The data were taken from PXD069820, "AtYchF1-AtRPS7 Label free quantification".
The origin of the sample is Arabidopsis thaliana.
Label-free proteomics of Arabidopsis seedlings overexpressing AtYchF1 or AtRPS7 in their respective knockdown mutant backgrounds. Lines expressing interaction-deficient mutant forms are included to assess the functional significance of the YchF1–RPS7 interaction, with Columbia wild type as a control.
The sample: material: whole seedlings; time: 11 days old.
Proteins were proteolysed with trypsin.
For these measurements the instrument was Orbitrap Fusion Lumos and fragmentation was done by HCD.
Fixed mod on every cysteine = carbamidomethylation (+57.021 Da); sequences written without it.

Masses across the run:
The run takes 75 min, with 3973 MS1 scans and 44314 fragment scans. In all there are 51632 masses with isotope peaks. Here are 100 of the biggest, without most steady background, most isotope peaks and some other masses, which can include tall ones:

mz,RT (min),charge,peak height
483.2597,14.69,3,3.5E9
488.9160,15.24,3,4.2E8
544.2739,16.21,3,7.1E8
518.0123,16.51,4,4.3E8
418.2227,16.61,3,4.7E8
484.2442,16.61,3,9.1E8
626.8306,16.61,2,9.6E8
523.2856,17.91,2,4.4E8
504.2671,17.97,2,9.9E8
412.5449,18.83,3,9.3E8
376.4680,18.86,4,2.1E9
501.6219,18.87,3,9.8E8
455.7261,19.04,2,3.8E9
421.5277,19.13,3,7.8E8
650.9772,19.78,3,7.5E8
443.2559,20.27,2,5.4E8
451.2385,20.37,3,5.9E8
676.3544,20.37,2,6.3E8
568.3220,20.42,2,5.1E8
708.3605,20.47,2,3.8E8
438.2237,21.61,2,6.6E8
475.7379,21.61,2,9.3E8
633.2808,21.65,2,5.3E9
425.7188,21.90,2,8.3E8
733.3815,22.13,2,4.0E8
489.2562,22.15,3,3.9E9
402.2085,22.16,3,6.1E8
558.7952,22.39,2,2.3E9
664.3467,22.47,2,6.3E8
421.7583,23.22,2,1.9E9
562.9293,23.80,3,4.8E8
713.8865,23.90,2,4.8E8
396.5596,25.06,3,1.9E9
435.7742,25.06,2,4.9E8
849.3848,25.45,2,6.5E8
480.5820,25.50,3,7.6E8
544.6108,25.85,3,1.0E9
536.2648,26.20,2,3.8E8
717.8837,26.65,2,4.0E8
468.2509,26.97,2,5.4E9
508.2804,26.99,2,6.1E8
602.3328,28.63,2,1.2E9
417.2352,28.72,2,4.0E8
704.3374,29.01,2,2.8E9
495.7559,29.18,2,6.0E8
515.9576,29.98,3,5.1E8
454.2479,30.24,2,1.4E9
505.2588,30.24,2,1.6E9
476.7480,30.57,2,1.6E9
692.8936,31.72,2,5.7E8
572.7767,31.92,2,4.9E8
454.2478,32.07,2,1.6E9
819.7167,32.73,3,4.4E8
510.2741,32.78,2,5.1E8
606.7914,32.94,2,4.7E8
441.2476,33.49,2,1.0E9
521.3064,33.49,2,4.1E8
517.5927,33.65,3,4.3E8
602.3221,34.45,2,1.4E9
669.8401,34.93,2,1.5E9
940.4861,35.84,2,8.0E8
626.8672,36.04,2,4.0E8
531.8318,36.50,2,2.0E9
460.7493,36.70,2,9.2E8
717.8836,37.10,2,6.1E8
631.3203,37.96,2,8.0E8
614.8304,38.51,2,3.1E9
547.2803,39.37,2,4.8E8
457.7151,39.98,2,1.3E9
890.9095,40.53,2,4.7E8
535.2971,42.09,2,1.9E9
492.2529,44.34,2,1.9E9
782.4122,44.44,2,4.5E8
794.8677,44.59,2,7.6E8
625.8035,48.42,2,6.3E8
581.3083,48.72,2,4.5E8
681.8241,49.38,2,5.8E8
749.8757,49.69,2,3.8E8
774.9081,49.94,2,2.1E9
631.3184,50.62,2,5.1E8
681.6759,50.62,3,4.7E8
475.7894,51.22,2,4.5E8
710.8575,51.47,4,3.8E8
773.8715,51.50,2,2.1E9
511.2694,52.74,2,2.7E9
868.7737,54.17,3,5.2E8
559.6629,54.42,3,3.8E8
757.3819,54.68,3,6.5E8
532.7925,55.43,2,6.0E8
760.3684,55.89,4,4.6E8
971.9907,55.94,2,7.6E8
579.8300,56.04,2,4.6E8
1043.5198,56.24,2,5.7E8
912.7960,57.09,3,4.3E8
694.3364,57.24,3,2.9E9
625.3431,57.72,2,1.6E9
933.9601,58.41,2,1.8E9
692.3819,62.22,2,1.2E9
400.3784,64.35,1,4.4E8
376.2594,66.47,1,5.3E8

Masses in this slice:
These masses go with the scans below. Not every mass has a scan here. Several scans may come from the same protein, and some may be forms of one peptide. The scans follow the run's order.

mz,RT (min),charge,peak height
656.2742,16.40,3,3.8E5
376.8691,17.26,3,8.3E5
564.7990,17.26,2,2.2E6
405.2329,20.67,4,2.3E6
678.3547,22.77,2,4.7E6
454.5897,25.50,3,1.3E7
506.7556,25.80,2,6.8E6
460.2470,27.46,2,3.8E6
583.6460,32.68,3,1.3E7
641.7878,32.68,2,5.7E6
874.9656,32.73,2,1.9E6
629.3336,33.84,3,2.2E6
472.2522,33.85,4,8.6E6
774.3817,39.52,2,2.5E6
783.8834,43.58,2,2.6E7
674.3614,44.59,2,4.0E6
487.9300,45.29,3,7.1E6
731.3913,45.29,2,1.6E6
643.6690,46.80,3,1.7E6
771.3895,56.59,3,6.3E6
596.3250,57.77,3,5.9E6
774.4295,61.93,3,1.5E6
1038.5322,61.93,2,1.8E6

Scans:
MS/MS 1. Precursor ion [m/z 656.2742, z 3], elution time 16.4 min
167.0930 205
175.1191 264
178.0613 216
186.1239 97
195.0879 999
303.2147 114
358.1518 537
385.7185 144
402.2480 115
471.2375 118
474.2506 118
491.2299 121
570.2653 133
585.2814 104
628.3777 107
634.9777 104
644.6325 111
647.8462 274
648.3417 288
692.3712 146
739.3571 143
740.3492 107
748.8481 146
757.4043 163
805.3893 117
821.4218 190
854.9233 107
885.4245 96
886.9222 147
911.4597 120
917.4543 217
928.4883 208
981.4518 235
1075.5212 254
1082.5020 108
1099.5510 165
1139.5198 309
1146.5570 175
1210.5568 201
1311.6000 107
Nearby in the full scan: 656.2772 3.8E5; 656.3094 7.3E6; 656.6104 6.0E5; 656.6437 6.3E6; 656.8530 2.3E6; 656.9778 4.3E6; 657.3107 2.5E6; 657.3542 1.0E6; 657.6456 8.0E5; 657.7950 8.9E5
Marked peaks: {"y_1": 175.1191, "y_4": 474.2506}
Possible peptides:
- QGEMEEDTDTKNDPMAR | 60%
- other | 40%
Protein: hypothetical protein (At1g13690, A0A178WKP3), if the peptide is right
Likely also present: GHYLNATAGTCEEM(+15.99)IKR (3+), giving b_2 195.0879, y_2 303.2147, b_3 358.1518, b_4 471.2375, b_5 585.2814, y_5 692.3712, y_6 821.4218, b_9 885.4245, y_7 981.4518, y_8 1082.5020, y_9 1139.5198, y_10 1210.5568, y_11 1311.6000

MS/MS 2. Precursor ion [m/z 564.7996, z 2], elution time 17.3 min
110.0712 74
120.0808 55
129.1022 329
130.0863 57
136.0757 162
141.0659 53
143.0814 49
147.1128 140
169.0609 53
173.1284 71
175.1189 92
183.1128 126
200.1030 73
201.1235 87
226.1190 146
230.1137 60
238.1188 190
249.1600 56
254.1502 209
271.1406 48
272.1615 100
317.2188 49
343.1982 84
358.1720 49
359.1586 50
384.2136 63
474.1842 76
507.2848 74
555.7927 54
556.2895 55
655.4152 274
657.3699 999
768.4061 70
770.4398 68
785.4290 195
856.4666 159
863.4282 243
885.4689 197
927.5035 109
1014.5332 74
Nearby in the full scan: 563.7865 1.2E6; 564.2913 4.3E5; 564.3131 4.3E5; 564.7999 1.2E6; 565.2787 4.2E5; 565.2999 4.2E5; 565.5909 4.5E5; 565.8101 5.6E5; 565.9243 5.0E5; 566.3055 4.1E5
Marked peaks: {"y_1": 147.1128, "y_3": 317.2188, "y_6": 655.4152, "y_7": 770.4398, "y_8": 885.4689, "y_9^2+": 507.2848, "b_3": 359.1586, "b_4": 474.1842, "y_1-18": 129.1022, "y_1-17": 130.0863, "b_2-18": 226.1190, "p-18^2+": 555.7927, "p-17^2+": 556.2895}
Possible peptides:
- DKDDPQLGIK | 99%
Protein: Non-specific lipid transfer protein GPI-anchored 6 (LTPG6, F4I082)
Likely also present: LSAAQPSNIAR (2+), giving y_1 175.1189, b_2 201.1235, b_3 272.1615, b_4 343.1982, y_6 657.3699, y_7 785.4290, y_8 856.4666, y_9 927.5035, y_10 1014.5332

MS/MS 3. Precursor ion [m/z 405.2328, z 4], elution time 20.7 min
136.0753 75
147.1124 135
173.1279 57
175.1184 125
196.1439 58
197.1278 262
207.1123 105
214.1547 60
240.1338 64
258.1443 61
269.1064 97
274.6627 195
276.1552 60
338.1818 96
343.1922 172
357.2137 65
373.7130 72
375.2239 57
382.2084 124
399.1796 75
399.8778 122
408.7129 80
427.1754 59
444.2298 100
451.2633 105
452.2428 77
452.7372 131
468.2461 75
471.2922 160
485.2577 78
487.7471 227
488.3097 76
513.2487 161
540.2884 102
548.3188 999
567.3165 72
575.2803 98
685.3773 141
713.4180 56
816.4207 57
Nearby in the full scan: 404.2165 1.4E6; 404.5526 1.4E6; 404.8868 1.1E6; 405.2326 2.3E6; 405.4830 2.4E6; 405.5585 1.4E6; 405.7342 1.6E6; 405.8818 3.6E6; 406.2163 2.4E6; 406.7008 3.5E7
Marked peaks: {"y_1": 147.1124, "y_4": 471.2922, "y_10^2+": 567.3165, "y_3-17": 357.2137, "y_8-17^2+": 452.7372, "b_2-17": 240.1338, "b_4-17": 468.2461}
Possible peptides:
- QKLDVLQANHPNLK | 60%
- EKILDELKTPLYR | 5%
- other | 35%
Protein: NADH-cytochrome b5 reductase-like protein (CBR2, P83291), if the peptide is right

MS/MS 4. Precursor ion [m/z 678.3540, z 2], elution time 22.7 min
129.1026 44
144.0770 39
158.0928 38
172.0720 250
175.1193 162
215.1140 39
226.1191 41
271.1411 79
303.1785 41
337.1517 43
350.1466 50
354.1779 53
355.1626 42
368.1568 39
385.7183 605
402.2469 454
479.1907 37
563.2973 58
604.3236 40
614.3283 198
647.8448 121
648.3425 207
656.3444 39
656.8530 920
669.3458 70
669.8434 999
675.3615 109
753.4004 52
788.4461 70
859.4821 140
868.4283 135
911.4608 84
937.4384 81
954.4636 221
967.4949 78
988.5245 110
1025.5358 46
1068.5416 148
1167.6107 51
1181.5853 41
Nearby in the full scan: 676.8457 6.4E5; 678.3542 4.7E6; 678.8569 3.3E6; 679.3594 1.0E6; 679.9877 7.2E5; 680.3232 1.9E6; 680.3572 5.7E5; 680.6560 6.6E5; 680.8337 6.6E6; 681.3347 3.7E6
Marked peaks: {"y_1": 175.1193, "y_3": 303.1785, "y_4": 402.2469, "y_6": 614.3283, "y_7^2+": 385.7183, "b_1": 172.0720, "b_2": 271.1411, "b_8": 954.4636, "b_11": 1181.5853, "y_1-17": 158.0928, "y_2-17": 215.1140, "y_7-17": 753.4004, "y_8-17": 868.4283, "y_9-17": 967.4949, "y_10-17": 1068.5416, "y_11-17": 1167.6107, "b_3-18": 354.1779, "b_3-17": 355.1626, "b_8-17": 937.4384, "a_1": 144.0770, "p-18^2+": 669.3458, "p-17^2+": 669.8434}
Possible peptides:
- (+43.01)-QVTVDRPDVAGR | 85%
- other | 15%
Protein: ATP-dependent zinc metalloprotease FTSH 5, chloroplastic (FTSH5, Q9FH02) (or a close relative)

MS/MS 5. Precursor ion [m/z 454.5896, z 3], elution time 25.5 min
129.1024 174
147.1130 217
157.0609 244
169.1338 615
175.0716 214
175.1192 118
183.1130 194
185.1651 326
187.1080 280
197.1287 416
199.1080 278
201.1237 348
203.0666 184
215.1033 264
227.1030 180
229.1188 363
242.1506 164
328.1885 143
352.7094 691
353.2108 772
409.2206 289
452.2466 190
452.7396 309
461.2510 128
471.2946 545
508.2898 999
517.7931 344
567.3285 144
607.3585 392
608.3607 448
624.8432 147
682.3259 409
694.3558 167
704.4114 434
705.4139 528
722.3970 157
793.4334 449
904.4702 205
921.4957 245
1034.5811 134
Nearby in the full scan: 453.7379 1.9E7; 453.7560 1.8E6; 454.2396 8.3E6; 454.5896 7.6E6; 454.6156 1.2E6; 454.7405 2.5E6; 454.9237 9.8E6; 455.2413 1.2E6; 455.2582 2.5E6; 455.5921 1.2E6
Marked peaks: {"y_1": 147.1130, "y_4": 471.2946, "y_5": 608.3607, "y_6": 722.3970, "y_7": 793.4334, "y_8": 921.4957, "y_8^2+": 461.2510, "y_9": 1034.5811, "y_9^2+": 517.7931, "y_10^2+": 567.3285, "y_11^2+": 624.8432, "b_2": 229.1188, "b_3": 328.1885, "y_1-18": 129.1024, "y_8-17": 904.4702, "y_8-17^2+": 452.7396, "a_2": 201.1237}
Possible peptides:
- LDVLQANHPNLK | 99%
Protein: NADH-cytochrome b5 reductase-like protein (CBR2, P83291)
Likely also present: SDPVVSFR (2+), giving y_1 175.1192, b_2 203.0666, y_3 409.2206, y_4 508.2898, y_5 607.3585, y_6 704.4114

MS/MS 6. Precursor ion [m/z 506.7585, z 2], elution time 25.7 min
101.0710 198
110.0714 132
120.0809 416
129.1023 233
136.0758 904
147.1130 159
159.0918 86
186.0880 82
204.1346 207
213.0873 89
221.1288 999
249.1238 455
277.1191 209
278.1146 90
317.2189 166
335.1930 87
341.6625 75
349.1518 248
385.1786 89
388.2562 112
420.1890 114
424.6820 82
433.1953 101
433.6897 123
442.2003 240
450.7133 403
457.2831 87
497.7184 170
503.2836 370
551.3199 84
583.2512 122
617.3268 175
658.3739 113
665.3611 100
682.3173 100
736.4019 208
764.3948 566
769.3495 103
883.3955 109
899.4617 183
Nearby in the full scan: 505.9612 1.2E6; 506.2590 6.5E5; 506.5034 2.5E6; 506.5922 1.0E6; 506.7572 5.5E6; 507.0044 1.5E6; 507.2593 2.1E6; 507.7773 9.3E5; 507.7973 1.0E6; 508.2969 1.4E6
Marked peaks: {"y_1": 147.1130, "y_3": 335.1930, "y_5": 503.2836, "y_6": 617.3268, "y_7": 764.3948, "b_2": 249.1238, "y_1-18": 129.1023, "a_2": 221.1288, "immonium F": 120.0809}
Possible peptides:
- TFFNPASTK | 99%
Protein: Thioredoxin superfamily protein (At5g65840, Q8L5Y8)
Likely also present: KDHSDVSNQLYANYAIGK (4+), giving y_2 204.1346, y_3 317.2189, y_4 388.2562, y_5 551.3199, b_5 583.2512, y_6 665.3611, b_6 682.3173, y_7 736.4019, b_7 769.3495, b_8 883.3955, y_8 899.4617

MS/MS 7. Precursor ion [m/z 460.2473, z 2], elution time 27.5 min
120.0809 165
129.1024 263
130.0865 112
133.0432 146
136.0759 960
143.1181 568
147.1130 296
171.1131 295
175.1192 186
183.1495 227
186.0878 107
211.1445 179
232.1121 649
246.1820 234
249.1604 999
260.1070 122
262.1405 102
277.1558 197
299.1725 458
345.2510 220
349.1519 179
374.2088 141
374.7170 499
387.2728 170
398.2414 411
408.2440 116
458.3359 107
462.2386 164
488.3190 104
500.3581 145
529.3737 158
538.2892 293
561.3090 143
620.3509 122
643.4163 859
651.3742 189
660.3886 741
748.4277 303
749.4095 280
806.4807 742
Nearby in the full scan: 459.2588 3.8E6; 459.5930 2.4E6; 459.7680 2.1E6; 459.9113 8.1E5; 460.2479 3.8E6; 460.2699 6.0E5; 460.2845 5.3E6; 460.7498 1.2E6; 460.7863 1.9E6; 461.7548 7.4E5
Marked peaks: {"y_1": 175.1192, "y_3": 387.2728, "y_4": 500.3581, "y_5": 660.3886, "b_2": 260.1070, "a_1": 133.0432, "a_2": 232.1121}
Possible peptides:
- CVCILVR | 99%
Protein: Non-specific lipid transfer protein GPI-anchored 6 (LTPG6, F4I082)

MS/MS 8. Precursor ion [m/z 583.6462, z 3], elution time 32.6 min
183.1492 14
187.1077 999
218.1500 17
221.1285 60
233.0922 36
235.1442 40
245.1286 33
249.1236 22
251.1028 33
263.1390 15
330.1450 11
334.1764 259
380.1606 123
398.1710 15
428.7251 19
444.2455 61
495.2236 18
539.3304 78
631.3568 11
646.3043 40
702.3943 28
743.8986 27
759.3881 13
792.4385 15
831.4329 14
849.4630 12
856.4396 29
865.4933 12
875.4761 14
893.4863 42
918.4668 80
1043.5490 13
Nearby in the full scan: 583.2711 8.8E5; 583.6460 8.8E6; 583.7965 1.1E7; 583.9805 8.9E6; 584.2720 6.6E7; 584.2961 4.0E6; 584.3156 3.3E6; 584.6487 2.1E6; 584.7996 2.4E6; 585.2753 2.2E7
Marked peaks: {"y_2": 218.1500, "y_4": 444.2455, "y_6": 646.3043, "y_7": 759.3881, "y_8": 856.4396, "y_8^2+": 428.7251, "y_13^2+": 743.8986, "b_2": 263.1390, "b_6": 792.4385, "b_7": 893.4863, "b_2-18": 245.1286, "b_7-18": 875.4761, "a_2": 235.1442, "a_7": 865.4933}
Possible peptides:
- YVIRPYTPISDPEAK | 99%
Protein: NADH-cytochrome b5 reductase-like protein (CBR2, P83291)

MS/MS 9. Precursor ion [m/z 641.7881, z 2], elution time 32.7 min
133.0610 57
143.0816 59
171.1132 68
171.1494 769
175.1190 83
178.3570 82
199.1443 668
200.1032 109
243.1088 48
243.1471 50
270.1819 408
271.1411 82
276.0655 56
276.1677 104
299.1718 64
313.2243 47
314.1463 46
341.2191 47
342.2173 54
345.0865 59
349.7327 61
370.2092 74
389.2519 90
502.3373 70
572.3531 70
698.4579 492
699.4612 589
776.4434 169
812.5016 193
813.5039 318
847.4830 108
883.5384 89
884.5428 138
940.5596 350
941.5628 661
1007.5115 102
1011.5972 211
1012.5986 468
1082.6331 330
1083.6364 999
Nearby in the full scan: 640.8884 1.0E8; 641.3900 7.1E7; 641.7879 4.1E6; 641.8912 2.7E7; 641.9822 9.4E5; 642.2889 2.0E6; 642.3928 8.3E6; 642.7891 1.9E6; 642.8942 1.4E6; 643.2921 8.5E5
Marked peaks: {"y_1": 175.1190, "y_5": 572.3531, "y_7": 776.4434, "y_8": 847.4830, "y_9": 1007.5115, "b_2": 276.0655}
Possible peptides:
- DCCAGFGQVIR | 90%
Protein: Non-specific lipid transfer protein GPI-anchored 6 (LTPG6, F4I082)
Likely also present: VVAAGANPVLITR (2+), giving b_2 199.1443, b_3 270.1819, y_2 276.1677, b_4 341.2191, y_3 389.2519, y_4 502.3373, y_6 698.4579, y_7 812.5016, y_8 883.5384, y_9 940.5596, y_10 1011.5972, y_11 1082.6331

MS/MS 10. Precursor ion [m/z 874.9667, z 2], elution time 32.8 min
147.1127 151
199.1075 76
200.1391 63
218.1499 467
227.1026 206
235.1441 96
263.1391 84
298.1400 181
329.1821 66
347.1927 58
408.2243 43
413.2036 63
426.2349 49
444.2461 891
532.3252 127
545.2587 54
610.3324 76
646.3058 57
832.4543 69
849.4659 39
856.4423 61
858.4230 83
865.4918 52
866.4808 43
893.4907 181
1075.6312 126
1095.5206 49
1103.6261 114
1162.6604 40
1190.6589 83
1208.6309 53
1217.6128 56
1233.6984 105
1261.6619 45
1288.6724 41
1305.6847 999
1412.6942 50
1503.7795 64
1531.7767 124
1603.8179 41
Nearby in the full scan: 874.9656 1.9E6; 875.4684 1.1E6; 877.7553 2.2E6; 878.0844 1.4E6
The same neutral mass as scan 8, in a different charge state and at about the same time. Recurring here: scan 8's b_2, b_7, y_2, y_4, y_6 and y_8.
Marked peaks: {"y_1": 147.1127, "y_2": 218.1499, "y_3": 347.1927, "y_4": 444.2461, "y_6": 646.3058, "y_8": 856.4423, "y_11": 1217.6128, "b_2": 263.1391, "b_4": 532.3252, "b_7": 893.4907, "b_9": 1103.6261, "b_10": 1190.6589, "b_11": 1305.6847, "b_13": 1531.7767, "y_2-18": 200.1391, "y_3-18": 329.1821, "y_4-18": 426.2349, "a_2": 235.1441, "a_7": 865.4918, "a_9": 1075.6312, "a_10": 1162.6604, "a_13": 1503.7795, "internal-TP": 199.1075, "internal-PE": 227.1026, "internal-PEA": 298.1400, "internal-PISD": 413.2036}
Possible peptides:
- YVIRPYTPISDPEAK | 99%
Protein: NADH-cytochrome b5 reductase-like protein (CBR2, P83291)

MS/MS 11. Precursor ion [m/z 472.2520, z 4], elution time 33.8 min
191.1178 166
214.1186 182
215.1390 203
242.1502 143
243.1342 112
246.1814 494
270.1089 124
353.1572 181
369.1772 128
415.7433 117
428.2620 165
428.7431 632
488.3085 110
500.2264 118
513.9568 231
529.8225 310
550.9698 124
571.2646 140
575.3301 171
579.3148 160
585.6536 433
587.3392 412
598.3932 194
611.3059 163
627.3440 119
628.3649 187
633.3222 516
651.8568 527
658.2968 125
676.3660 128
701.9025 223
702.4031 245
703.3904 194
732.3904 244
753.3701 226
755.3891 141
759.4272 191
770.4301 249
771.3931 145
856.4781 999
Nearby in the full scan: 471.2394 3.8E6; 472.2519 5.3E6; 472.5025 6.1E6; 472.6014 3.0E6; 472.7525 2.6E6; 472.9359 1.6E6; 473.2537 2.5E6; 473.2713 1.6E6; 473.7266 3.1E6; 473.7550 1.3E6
Marked peaks: {"y_2": 246.1814, "y_4": 488.3085, "y_6": 702.4031, "y_7": 759.4272, "y_8": 856.4781, "y_8^2+": 428.7431, "y_12^2+": 628.3649, "y_13^2+": 701.9025, "y_14^2+": 770.4301, "y_14^3+": 513.9568, "y_16^3+": 585.6536, "internal-LE-28": 215.1390, "internal-LE": 243.1342, "internal-PGD": 270.1089, "internal-SQH": 353.1572, "internal-PGDV": 369.1772, "internal-SQHF": 500.2264, "internal-PGDVLE": 611.3059}
Possible peptides:
- MSQHFASLKPGDVLEVK | 99%
Protein: NADH-cytochrome b5 reductase-like protein (CBR2, P83291)

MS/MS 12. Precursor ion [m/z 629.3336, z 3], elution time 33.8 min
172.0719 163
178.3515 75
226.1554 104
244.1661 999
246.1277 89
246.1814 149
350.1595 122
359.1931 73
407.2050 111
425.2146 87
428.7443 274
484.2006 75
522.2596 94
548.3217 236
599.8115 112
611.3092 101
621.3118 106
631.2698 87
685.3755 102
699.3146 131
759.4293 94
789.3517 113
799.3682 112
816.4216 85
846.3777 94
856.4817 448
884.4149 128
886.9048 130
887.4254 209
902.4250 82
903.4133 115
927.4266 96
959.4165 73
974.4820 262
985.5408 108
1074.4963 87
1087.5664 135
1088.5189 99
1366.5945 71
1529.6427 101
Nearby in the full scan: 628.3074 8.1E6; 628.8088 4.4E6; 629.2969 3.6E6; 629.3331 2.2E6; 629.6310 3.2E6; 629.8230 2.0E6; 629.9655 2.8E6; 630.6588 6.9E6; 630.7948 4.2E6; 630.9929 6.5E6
The same neutral mass as scan 11, at another charge and at about the same time. Recurring here: scan 11's y_2, y_7, y_8 and y_8^2+.
Marked peaks: {"y_2": 246.1814, "y_7": 759.4293, "y_8": 856.4817, "y_8^2+": 428.7443, "b_4": 484.2006, "b_5": 631.2698, "b_8": 902.4250, "y_6-17": 685.3755, "b_8-18": 884.4149, "internal-PGDVLE": 611.3092}
Possible peptides:
- MSQHFASLKPGDVLEVK | 90%
Protein: NADH-cytochrome b5 reductase-like protein (CBR2, P83291)
Likely also present: IPTAHYEFGANYYDPK (3+), giving y_2 244.1661, y_3 359.1931, y_4 522.2596, y_6 799.3682, y_8 927.4266, y_9 1074.4963, y_11 1366.5945

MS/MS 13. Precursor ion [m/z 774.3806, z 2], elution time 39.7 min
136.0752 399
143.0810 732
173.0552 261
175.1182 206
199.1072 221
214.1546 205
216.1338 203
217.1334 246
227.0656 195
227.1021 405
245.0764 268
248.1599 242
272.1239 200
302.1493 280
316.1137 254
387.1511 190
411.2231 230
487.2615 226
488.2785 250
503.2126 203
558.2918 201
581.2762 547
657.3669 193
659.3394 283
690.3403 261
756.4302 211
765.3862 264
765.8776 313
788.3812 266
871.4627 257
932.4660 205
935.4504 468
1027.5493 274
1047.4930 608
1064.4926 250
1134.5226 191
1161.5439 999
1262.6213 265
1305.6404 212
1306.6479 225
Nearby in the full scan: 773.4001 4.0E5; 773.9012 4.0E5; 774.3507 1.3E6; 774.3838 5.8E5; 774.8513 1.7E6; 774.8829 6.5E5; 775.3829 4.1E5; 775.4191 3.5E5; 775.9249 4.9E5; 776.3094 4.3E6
Marked peaks: {"y_1": 175.1182, "y_4": 488.2785, "y_6": 690.3403, "y_8": 932.4660, "y_9": 1047.4930, "y_11": 1262.6213, "b_1": 173.0552}
Possible peptides:
- (+43.01)-EISKDEISDALER | 75%
- EISK(+43.01)DEISDALER | 5%
- other | 20%
Protein: ATP-dependent zinc metalloprotease FTSH 5, chloroplastic (FTSH5, Q9FH02) (or a close relative), if the peptide is right

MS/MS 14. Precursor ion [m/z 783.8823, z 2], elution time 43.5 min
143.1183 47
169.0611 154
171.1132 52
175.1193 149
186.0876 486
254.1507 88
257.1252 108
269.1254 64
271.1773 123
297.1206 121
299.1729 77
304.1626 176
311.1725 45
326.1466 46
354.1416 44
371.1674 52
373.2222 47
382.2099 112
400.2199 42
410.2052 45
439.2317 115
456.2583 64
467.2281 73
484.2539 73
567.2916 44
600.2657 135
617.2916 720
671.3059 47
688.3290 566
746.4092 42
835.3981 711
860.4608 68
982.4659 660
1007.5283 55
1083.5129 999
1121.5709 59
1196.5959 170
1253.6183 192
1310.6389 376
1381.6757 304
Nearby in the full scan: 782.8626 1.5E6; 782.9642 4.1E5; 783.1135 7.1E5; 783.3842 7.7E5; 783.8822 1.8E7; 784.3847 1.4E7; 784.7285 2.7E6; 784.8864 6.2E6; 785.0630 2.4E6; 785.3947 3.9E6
Marked peaks: {"y_1": 175.1193, "y_2": 304.1626, "y_5": 617.2916, "y_6": 688.3290, "y_7": 835.3981, "y_8": 982.4659, "y_9": 1083.5129, "y_10": 1196.5959, "y_11": 1253.6183, "y_12": 1310.6389, "y_13": 1381.6757, "b_2": 186.0876, "b_3": 257.1252, "b_5": 371.1674, "b_6": 484.2539, "y_5-17": 600.2657, "y_6-17": 671.3059, "b_2-17": 169.0611, "b_4-17": 297.1206, "b_5-17": 354.1416, "b_6-17": 467.2281, "b_7-18": 567.2916, "a_6": 456.2583, "internal-GL-28": 143.1183, "internal-GL": 171.1132, "internal-AGGL": 299.1729}
Possible peptides:
- GQAGGLTFFAPSEER | 99%
Protein: ATP-dependent zinc metalloprotease FTSH 5, chloroplastic (FTSH5, Q9FH02) (or a close relative)

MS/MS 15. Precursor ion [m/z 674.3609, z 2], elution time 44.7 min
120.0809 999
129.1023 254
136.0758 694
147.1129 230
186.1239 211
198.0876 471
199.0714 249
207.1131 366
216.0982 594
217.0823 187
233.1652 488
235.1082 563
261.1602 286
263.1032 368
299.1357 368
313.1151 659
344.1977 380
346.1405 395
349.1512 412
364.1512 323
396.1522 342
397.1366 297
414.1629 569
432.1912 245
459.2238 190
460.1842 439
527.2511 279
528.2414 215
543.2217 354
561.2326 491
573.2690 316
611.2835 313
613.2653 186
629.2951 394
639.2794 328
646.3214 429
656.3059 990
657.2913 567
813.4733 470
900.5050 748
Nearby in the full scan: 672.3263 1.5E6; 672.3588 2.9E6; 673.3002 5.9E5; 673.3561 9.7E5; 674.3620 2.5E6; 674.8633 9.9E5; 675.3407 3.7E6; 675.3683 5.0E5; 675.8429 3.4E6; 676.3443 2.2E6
Marked peaks: {"y_1": 147.1129, "y_7": 813.4733, "y_8": 900.5050, "b_2": 235.1082, "b_3": 349.1512, "y_1-18": 129.1023, "a_2": 207.1131, "immonium Y": 136.0758}
Possible peptides:
- YANVSPDDILLK | 85%
- other | 15%
Protein: NADH-cytochrome b5 reductase-like protein (CBR2, P83291)

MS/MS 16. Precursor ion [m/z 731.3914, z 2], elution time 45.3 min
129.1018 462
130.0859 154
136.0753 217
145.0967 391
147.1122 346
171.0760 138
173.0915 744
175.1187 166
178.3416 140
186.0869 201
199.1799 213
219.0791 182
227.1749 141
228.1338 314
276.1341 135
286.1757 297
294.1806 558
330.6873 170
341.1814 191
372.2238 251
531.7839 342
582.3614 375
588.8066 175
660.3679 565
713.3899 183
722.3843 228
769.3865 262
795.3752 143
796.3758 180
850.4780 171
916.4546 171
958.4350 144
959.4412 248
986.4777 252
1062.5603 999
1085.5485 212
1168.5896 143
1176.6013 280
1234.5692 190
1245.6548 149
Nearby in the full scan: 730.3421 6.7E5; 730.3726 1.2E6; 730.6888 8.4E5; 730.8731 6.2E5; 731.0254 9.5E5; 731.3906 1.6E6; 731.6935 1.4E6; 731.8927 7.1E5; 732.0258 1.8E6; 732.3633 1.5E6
Marked peaks: {"y_1": 147.1122, "y_2": 294.1806, "y_5": 722.3843, "y_6": 850.4780, "y_8": 1062.5603, "y_8^2+": 531.7839, "y_9": 1176.6013, "y_9^2+": 588.8066, "b_2": 173.0915, "b_3": 286.1757, "b_10": 1168.5896, "y_1-18": 129.1018, "y_1-17": 130.0859, "a_2": 145.0967, "internal-LN": 228.1338, "internal-PDK": 341.1814, "internal-PDKWLE": 769.3865}
Possible peptides:
- TALNPDKWLEFK | 99%
Protein: NADH-cytochrome b5 reductase-like protein (CBR2, P83291)
Likely also present: NAAEGTYDAVIVDSSDPIGPAK (3+), giving b_2 186.0869, y_4 372.2238, y_6 582.3614, y_10 986.4777, y_11 1085.5485

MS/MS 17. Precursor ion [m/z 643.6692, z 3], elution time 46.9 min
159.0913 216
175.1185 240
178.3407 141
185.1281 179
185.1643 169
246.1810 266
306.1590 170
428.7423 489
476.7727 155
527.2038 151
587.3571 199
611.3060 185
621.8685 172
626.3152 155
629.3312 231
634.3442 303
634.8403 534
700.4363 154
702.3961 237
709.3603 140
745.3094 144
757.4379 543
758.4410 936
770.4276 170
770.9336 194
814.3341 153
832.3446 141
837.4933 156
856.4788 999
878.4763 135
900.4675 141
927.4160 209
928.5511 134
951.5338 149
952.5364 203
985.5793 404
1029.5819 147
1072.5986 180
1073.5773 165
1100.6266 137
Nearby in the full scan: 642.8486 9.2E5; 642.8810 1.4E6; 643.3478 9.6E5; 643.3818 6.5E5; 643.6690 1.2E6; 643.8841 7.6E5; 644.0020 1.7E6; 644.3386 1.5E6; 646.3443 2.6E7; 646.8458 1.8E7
Marked peaks: {"y_2": 246.1810, "y_8": 856.4788, "y_8^2+": 428.7423, "y_14^2+": 770.4276, "b_4": 527.2038, "b_6": 745.3094, "b_7": 832.3446, "b_7-18": 814.3341, "b_8-18": 927.4160, "internal-PGDVLE": 611.3060, "y_14^2+ isotope": 770.9336}
Possible peptides:
- (+43.01)-MSQHFASLKPGDVLEVK | 35%
- other | 65%
Protein: NADH-cytochrome b5 reductase-like protein (CBR2, P83291), if the peptide is right

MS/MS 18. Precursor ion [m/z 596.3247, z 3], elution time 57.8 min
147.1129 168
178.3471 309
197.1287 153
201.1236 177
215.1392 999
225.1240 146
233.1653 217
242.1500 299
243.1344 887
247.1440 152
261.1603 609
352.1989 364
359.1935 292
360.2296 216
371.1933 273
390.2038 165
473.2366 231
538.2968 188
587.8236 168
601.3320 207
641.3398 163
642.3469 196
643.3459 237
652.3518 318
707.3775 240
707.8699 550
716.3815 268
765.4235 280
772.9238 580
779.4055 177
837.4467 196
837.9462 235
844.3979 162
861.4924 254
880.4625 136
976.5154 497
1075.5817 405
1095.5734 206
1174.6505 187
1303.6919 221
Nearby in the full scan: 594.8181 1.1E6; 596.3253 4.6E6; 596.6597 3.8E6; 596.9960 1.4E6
Marked peaks: {"y_1": 147.1129, "y_3": 359.1935, "y_4": 473.2366, "y_5": 601.3320, "y_7": 861.4924, "y_8": 976.5154, "y_9": 1075.5817, "y_9^2+": 538.2968, "y_10": 1174.6505, "y_10^2+": 587.8236, "y_11": 1303.6919, "y_11^2+": 652.3518, "y_12^2+": 716.3815, "y_13^2+": 772.9238, "y_14^2+": 837.4467, "b_2": 243.1344, "y_11-18^2+": 643.3459, "y_12-18^2+": 707.3775, "y_12-17^2+": 707.8699, "b_2-18": 225.1240, "a_2": 215.1392, "internal-FL-28": 233.1653, "internal-LQ": 242.1500, "internal-FL": 261.1603, "internal-ELQ": 371.1933, "y_14^2+ isotope": 837.9462}
Possible peptides:
- LELQEVVDFLKNPDK | 99%
Protein: ATP-dependent zinc metalloprotease FTSH 5, chloroplastic (FTSH5, Q9FH02) (or a close relative)

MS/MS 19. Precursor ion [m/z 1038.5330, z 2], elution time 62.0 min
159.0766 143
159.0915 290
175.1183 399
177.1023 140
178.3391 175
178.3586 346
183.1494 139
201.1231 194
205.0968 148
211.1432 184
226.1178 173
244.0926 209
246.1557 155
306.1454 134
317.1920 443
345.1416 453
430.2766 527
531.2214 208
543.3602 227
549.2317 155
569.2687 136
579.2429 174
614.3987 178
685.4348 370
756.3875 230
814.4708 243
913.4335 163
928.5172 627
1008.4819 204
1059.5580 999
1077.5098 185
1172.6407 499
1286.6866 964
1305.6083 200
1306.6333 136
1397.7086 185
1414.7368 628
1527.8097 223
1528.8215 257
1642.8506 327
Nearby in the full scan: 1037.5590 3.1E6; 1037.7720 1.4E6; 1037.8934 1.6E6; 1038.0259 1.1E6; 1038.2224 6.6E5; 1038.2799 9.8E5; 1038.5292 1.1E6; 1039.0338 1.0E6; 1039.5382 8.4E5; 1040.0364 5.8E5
Marked peaks: {"y_1": 175.1183, "y_2": 246.1557, "y_3": 317.1920, "y_4": 430.2766, "y_5": 543.3602, "y_6": 614.3987, "y_7": 685.4348, "y_8": 814.4708, "y_9": 928.5172, "y_10": 1059.5580, "y_11": 1172.6407, "y_12": 1286.6866, "y_13": 1414.7368, "y_15": 1642.8506, "b_2": 205.0968, "b_3": 306.1454, "b_6": 549.2317, "y_13-17": 1397.7086, "b_6-18": 531.2214, "a_2": 177.1023, "internal-TG": 159.0766, "internal-NE": 244.0926, "internal-TGAD": 345.1416}
Possible peptides:
- GFTGADLQNLMNEAAILAAR | 99%
Protein: ATP-dependent zinc metalloprotease FTSH 5, chloroplastic (FTSH5, Q9FH02) (or a close relative)

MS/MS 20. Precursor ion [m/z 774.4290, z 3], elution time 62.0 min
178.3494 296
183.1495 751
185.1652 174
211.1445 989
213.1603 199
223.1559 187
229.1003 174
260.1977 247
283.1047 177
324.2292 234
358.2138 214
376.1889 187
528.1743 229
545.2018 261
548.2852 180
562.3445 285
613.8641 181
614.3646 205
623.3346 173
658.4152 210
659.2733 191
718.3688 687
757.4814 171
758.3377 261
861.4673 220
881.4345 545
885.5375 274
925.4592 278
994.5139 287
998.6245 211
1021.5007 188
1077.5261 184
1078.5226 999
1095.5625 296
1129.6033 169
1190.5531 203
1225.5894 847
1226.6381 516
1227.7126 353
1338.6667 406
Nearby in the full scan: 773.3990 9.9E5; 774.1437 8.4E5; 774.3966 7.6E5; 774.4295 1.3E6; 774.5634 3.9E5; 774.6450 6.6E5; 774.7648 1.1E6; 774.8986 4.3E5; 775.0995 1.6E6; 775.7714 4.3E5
Marked peaks: {"y_6": 658.4152, "y_7": 757.4814, "y_8": 885.5375, "y_9": 998.6245, "y_11^2+": 613.8641, "b_6": 623.3346, "b_10": 881.4345, "b_11": 994.5139, "b_12": 1095.5625, "b_12^2+": 548.2852, "a_2": 223.1559, "y_11^2+ isotope": 614.3646}
Possible peptides:
- HIGMIAGGSGITPMLQVIDAIVK | 90%
Protein: NADH-cytochrome b5 reductase-like protein (CBR2, P83291)

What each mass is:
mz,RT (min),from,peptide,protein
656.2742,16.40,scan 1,QGEMEEDTDTKNDPMAR (uncertain),"hypothetical protein (A0A178WKP3), if the peptide is right"
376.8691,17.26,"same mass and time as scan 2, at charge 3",DKDDPQLGIK,LTPG6
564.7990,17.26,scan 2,DKDDPQLGIK,LTPG6
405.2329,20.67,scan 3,QKLDVLQANHPNLK (uncertain),"CBR2, if the peptide is right"
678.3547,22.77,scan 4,(+43.01)-QVTVDRPDVAGR,FTSH5 (or a close relative)
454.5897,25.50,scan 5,LDVLQANHPNLK,CBR2
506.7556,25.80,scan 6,TFFNPASTK,Thioredoxin superfamily protein (Q8L5Y8)
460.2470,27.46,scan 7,CVCILVR,LTPG6
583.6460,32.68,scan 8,YVIRPYTPISDPEAK,CBR2
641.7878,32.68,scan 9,DCCAGFGQVIR,LTPG6
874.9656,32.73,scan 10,YVIRPYTPISDPEAK,CBR2
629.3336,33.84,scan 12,MSQHFASLKPGDVLEVK,CBR2
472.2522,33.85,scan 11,MSQHFASLKPGDVLEVK,CBR2
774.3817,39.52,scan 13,(+43.01)-EISKDEISDALER (uncertain),"FTSH5 (or a close relative), if the peptide is right"
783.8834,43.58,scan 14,GQAGGLTFFAPSEER,FTSH5 (or a close relative)
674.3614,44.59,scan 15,YANVSPDDILLK,CBR2
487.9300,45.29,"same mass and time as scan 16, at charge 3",TALNPDKWLEFK,CBR2
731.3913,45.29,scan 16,TALNPDKWLEFK,CBR2
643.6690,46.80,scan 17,(+43.01)-MSQHFASLKPGDVLEVK (only a guess),"CBR2, if the peptide is right"
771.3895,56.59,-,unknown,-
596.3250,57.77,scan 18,LELQEVVDFLKNPDK,FTSH5 (or a close relative)
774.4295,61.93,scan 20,HIGMIAGGSGITPMLQVIDAIVK,CBR2
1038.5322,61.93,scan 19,GFTGADLQNLMNEAAILAAR,FTSH5 (or a close relative)

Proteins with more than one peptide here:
- Scans 2, 7 and 9: 3 peptides of Non-specific lipid transfer protein GPI-anchored 6 (LTPG6, F4I082). These scans cover residues 57-67 and 72-88 of its 184 residues.
- Scans 4, 14, 18 and 19: 4 peptides of ATP-dependent zinc metalloprotease FTSH 5, chloroplastic (FTSH5, Q9FH02). These scans cover residues 260-274, 414-425, 453-472 and 538-552 of its 704 residues. Each could also come from a close relative. Scan 13 may belong here too.
- Scans 5, 8, 10, 11, 12, 15, 16 and 20: 6 peptides of NADH-cytochrome b5 reductase-like protein (CBR2, P83291). These scans cover residues 71-82, 130-144, 159-175, 190-212, 224-235 and 238-249 of its 328 residues. Scans 3 and 17 may belong here too.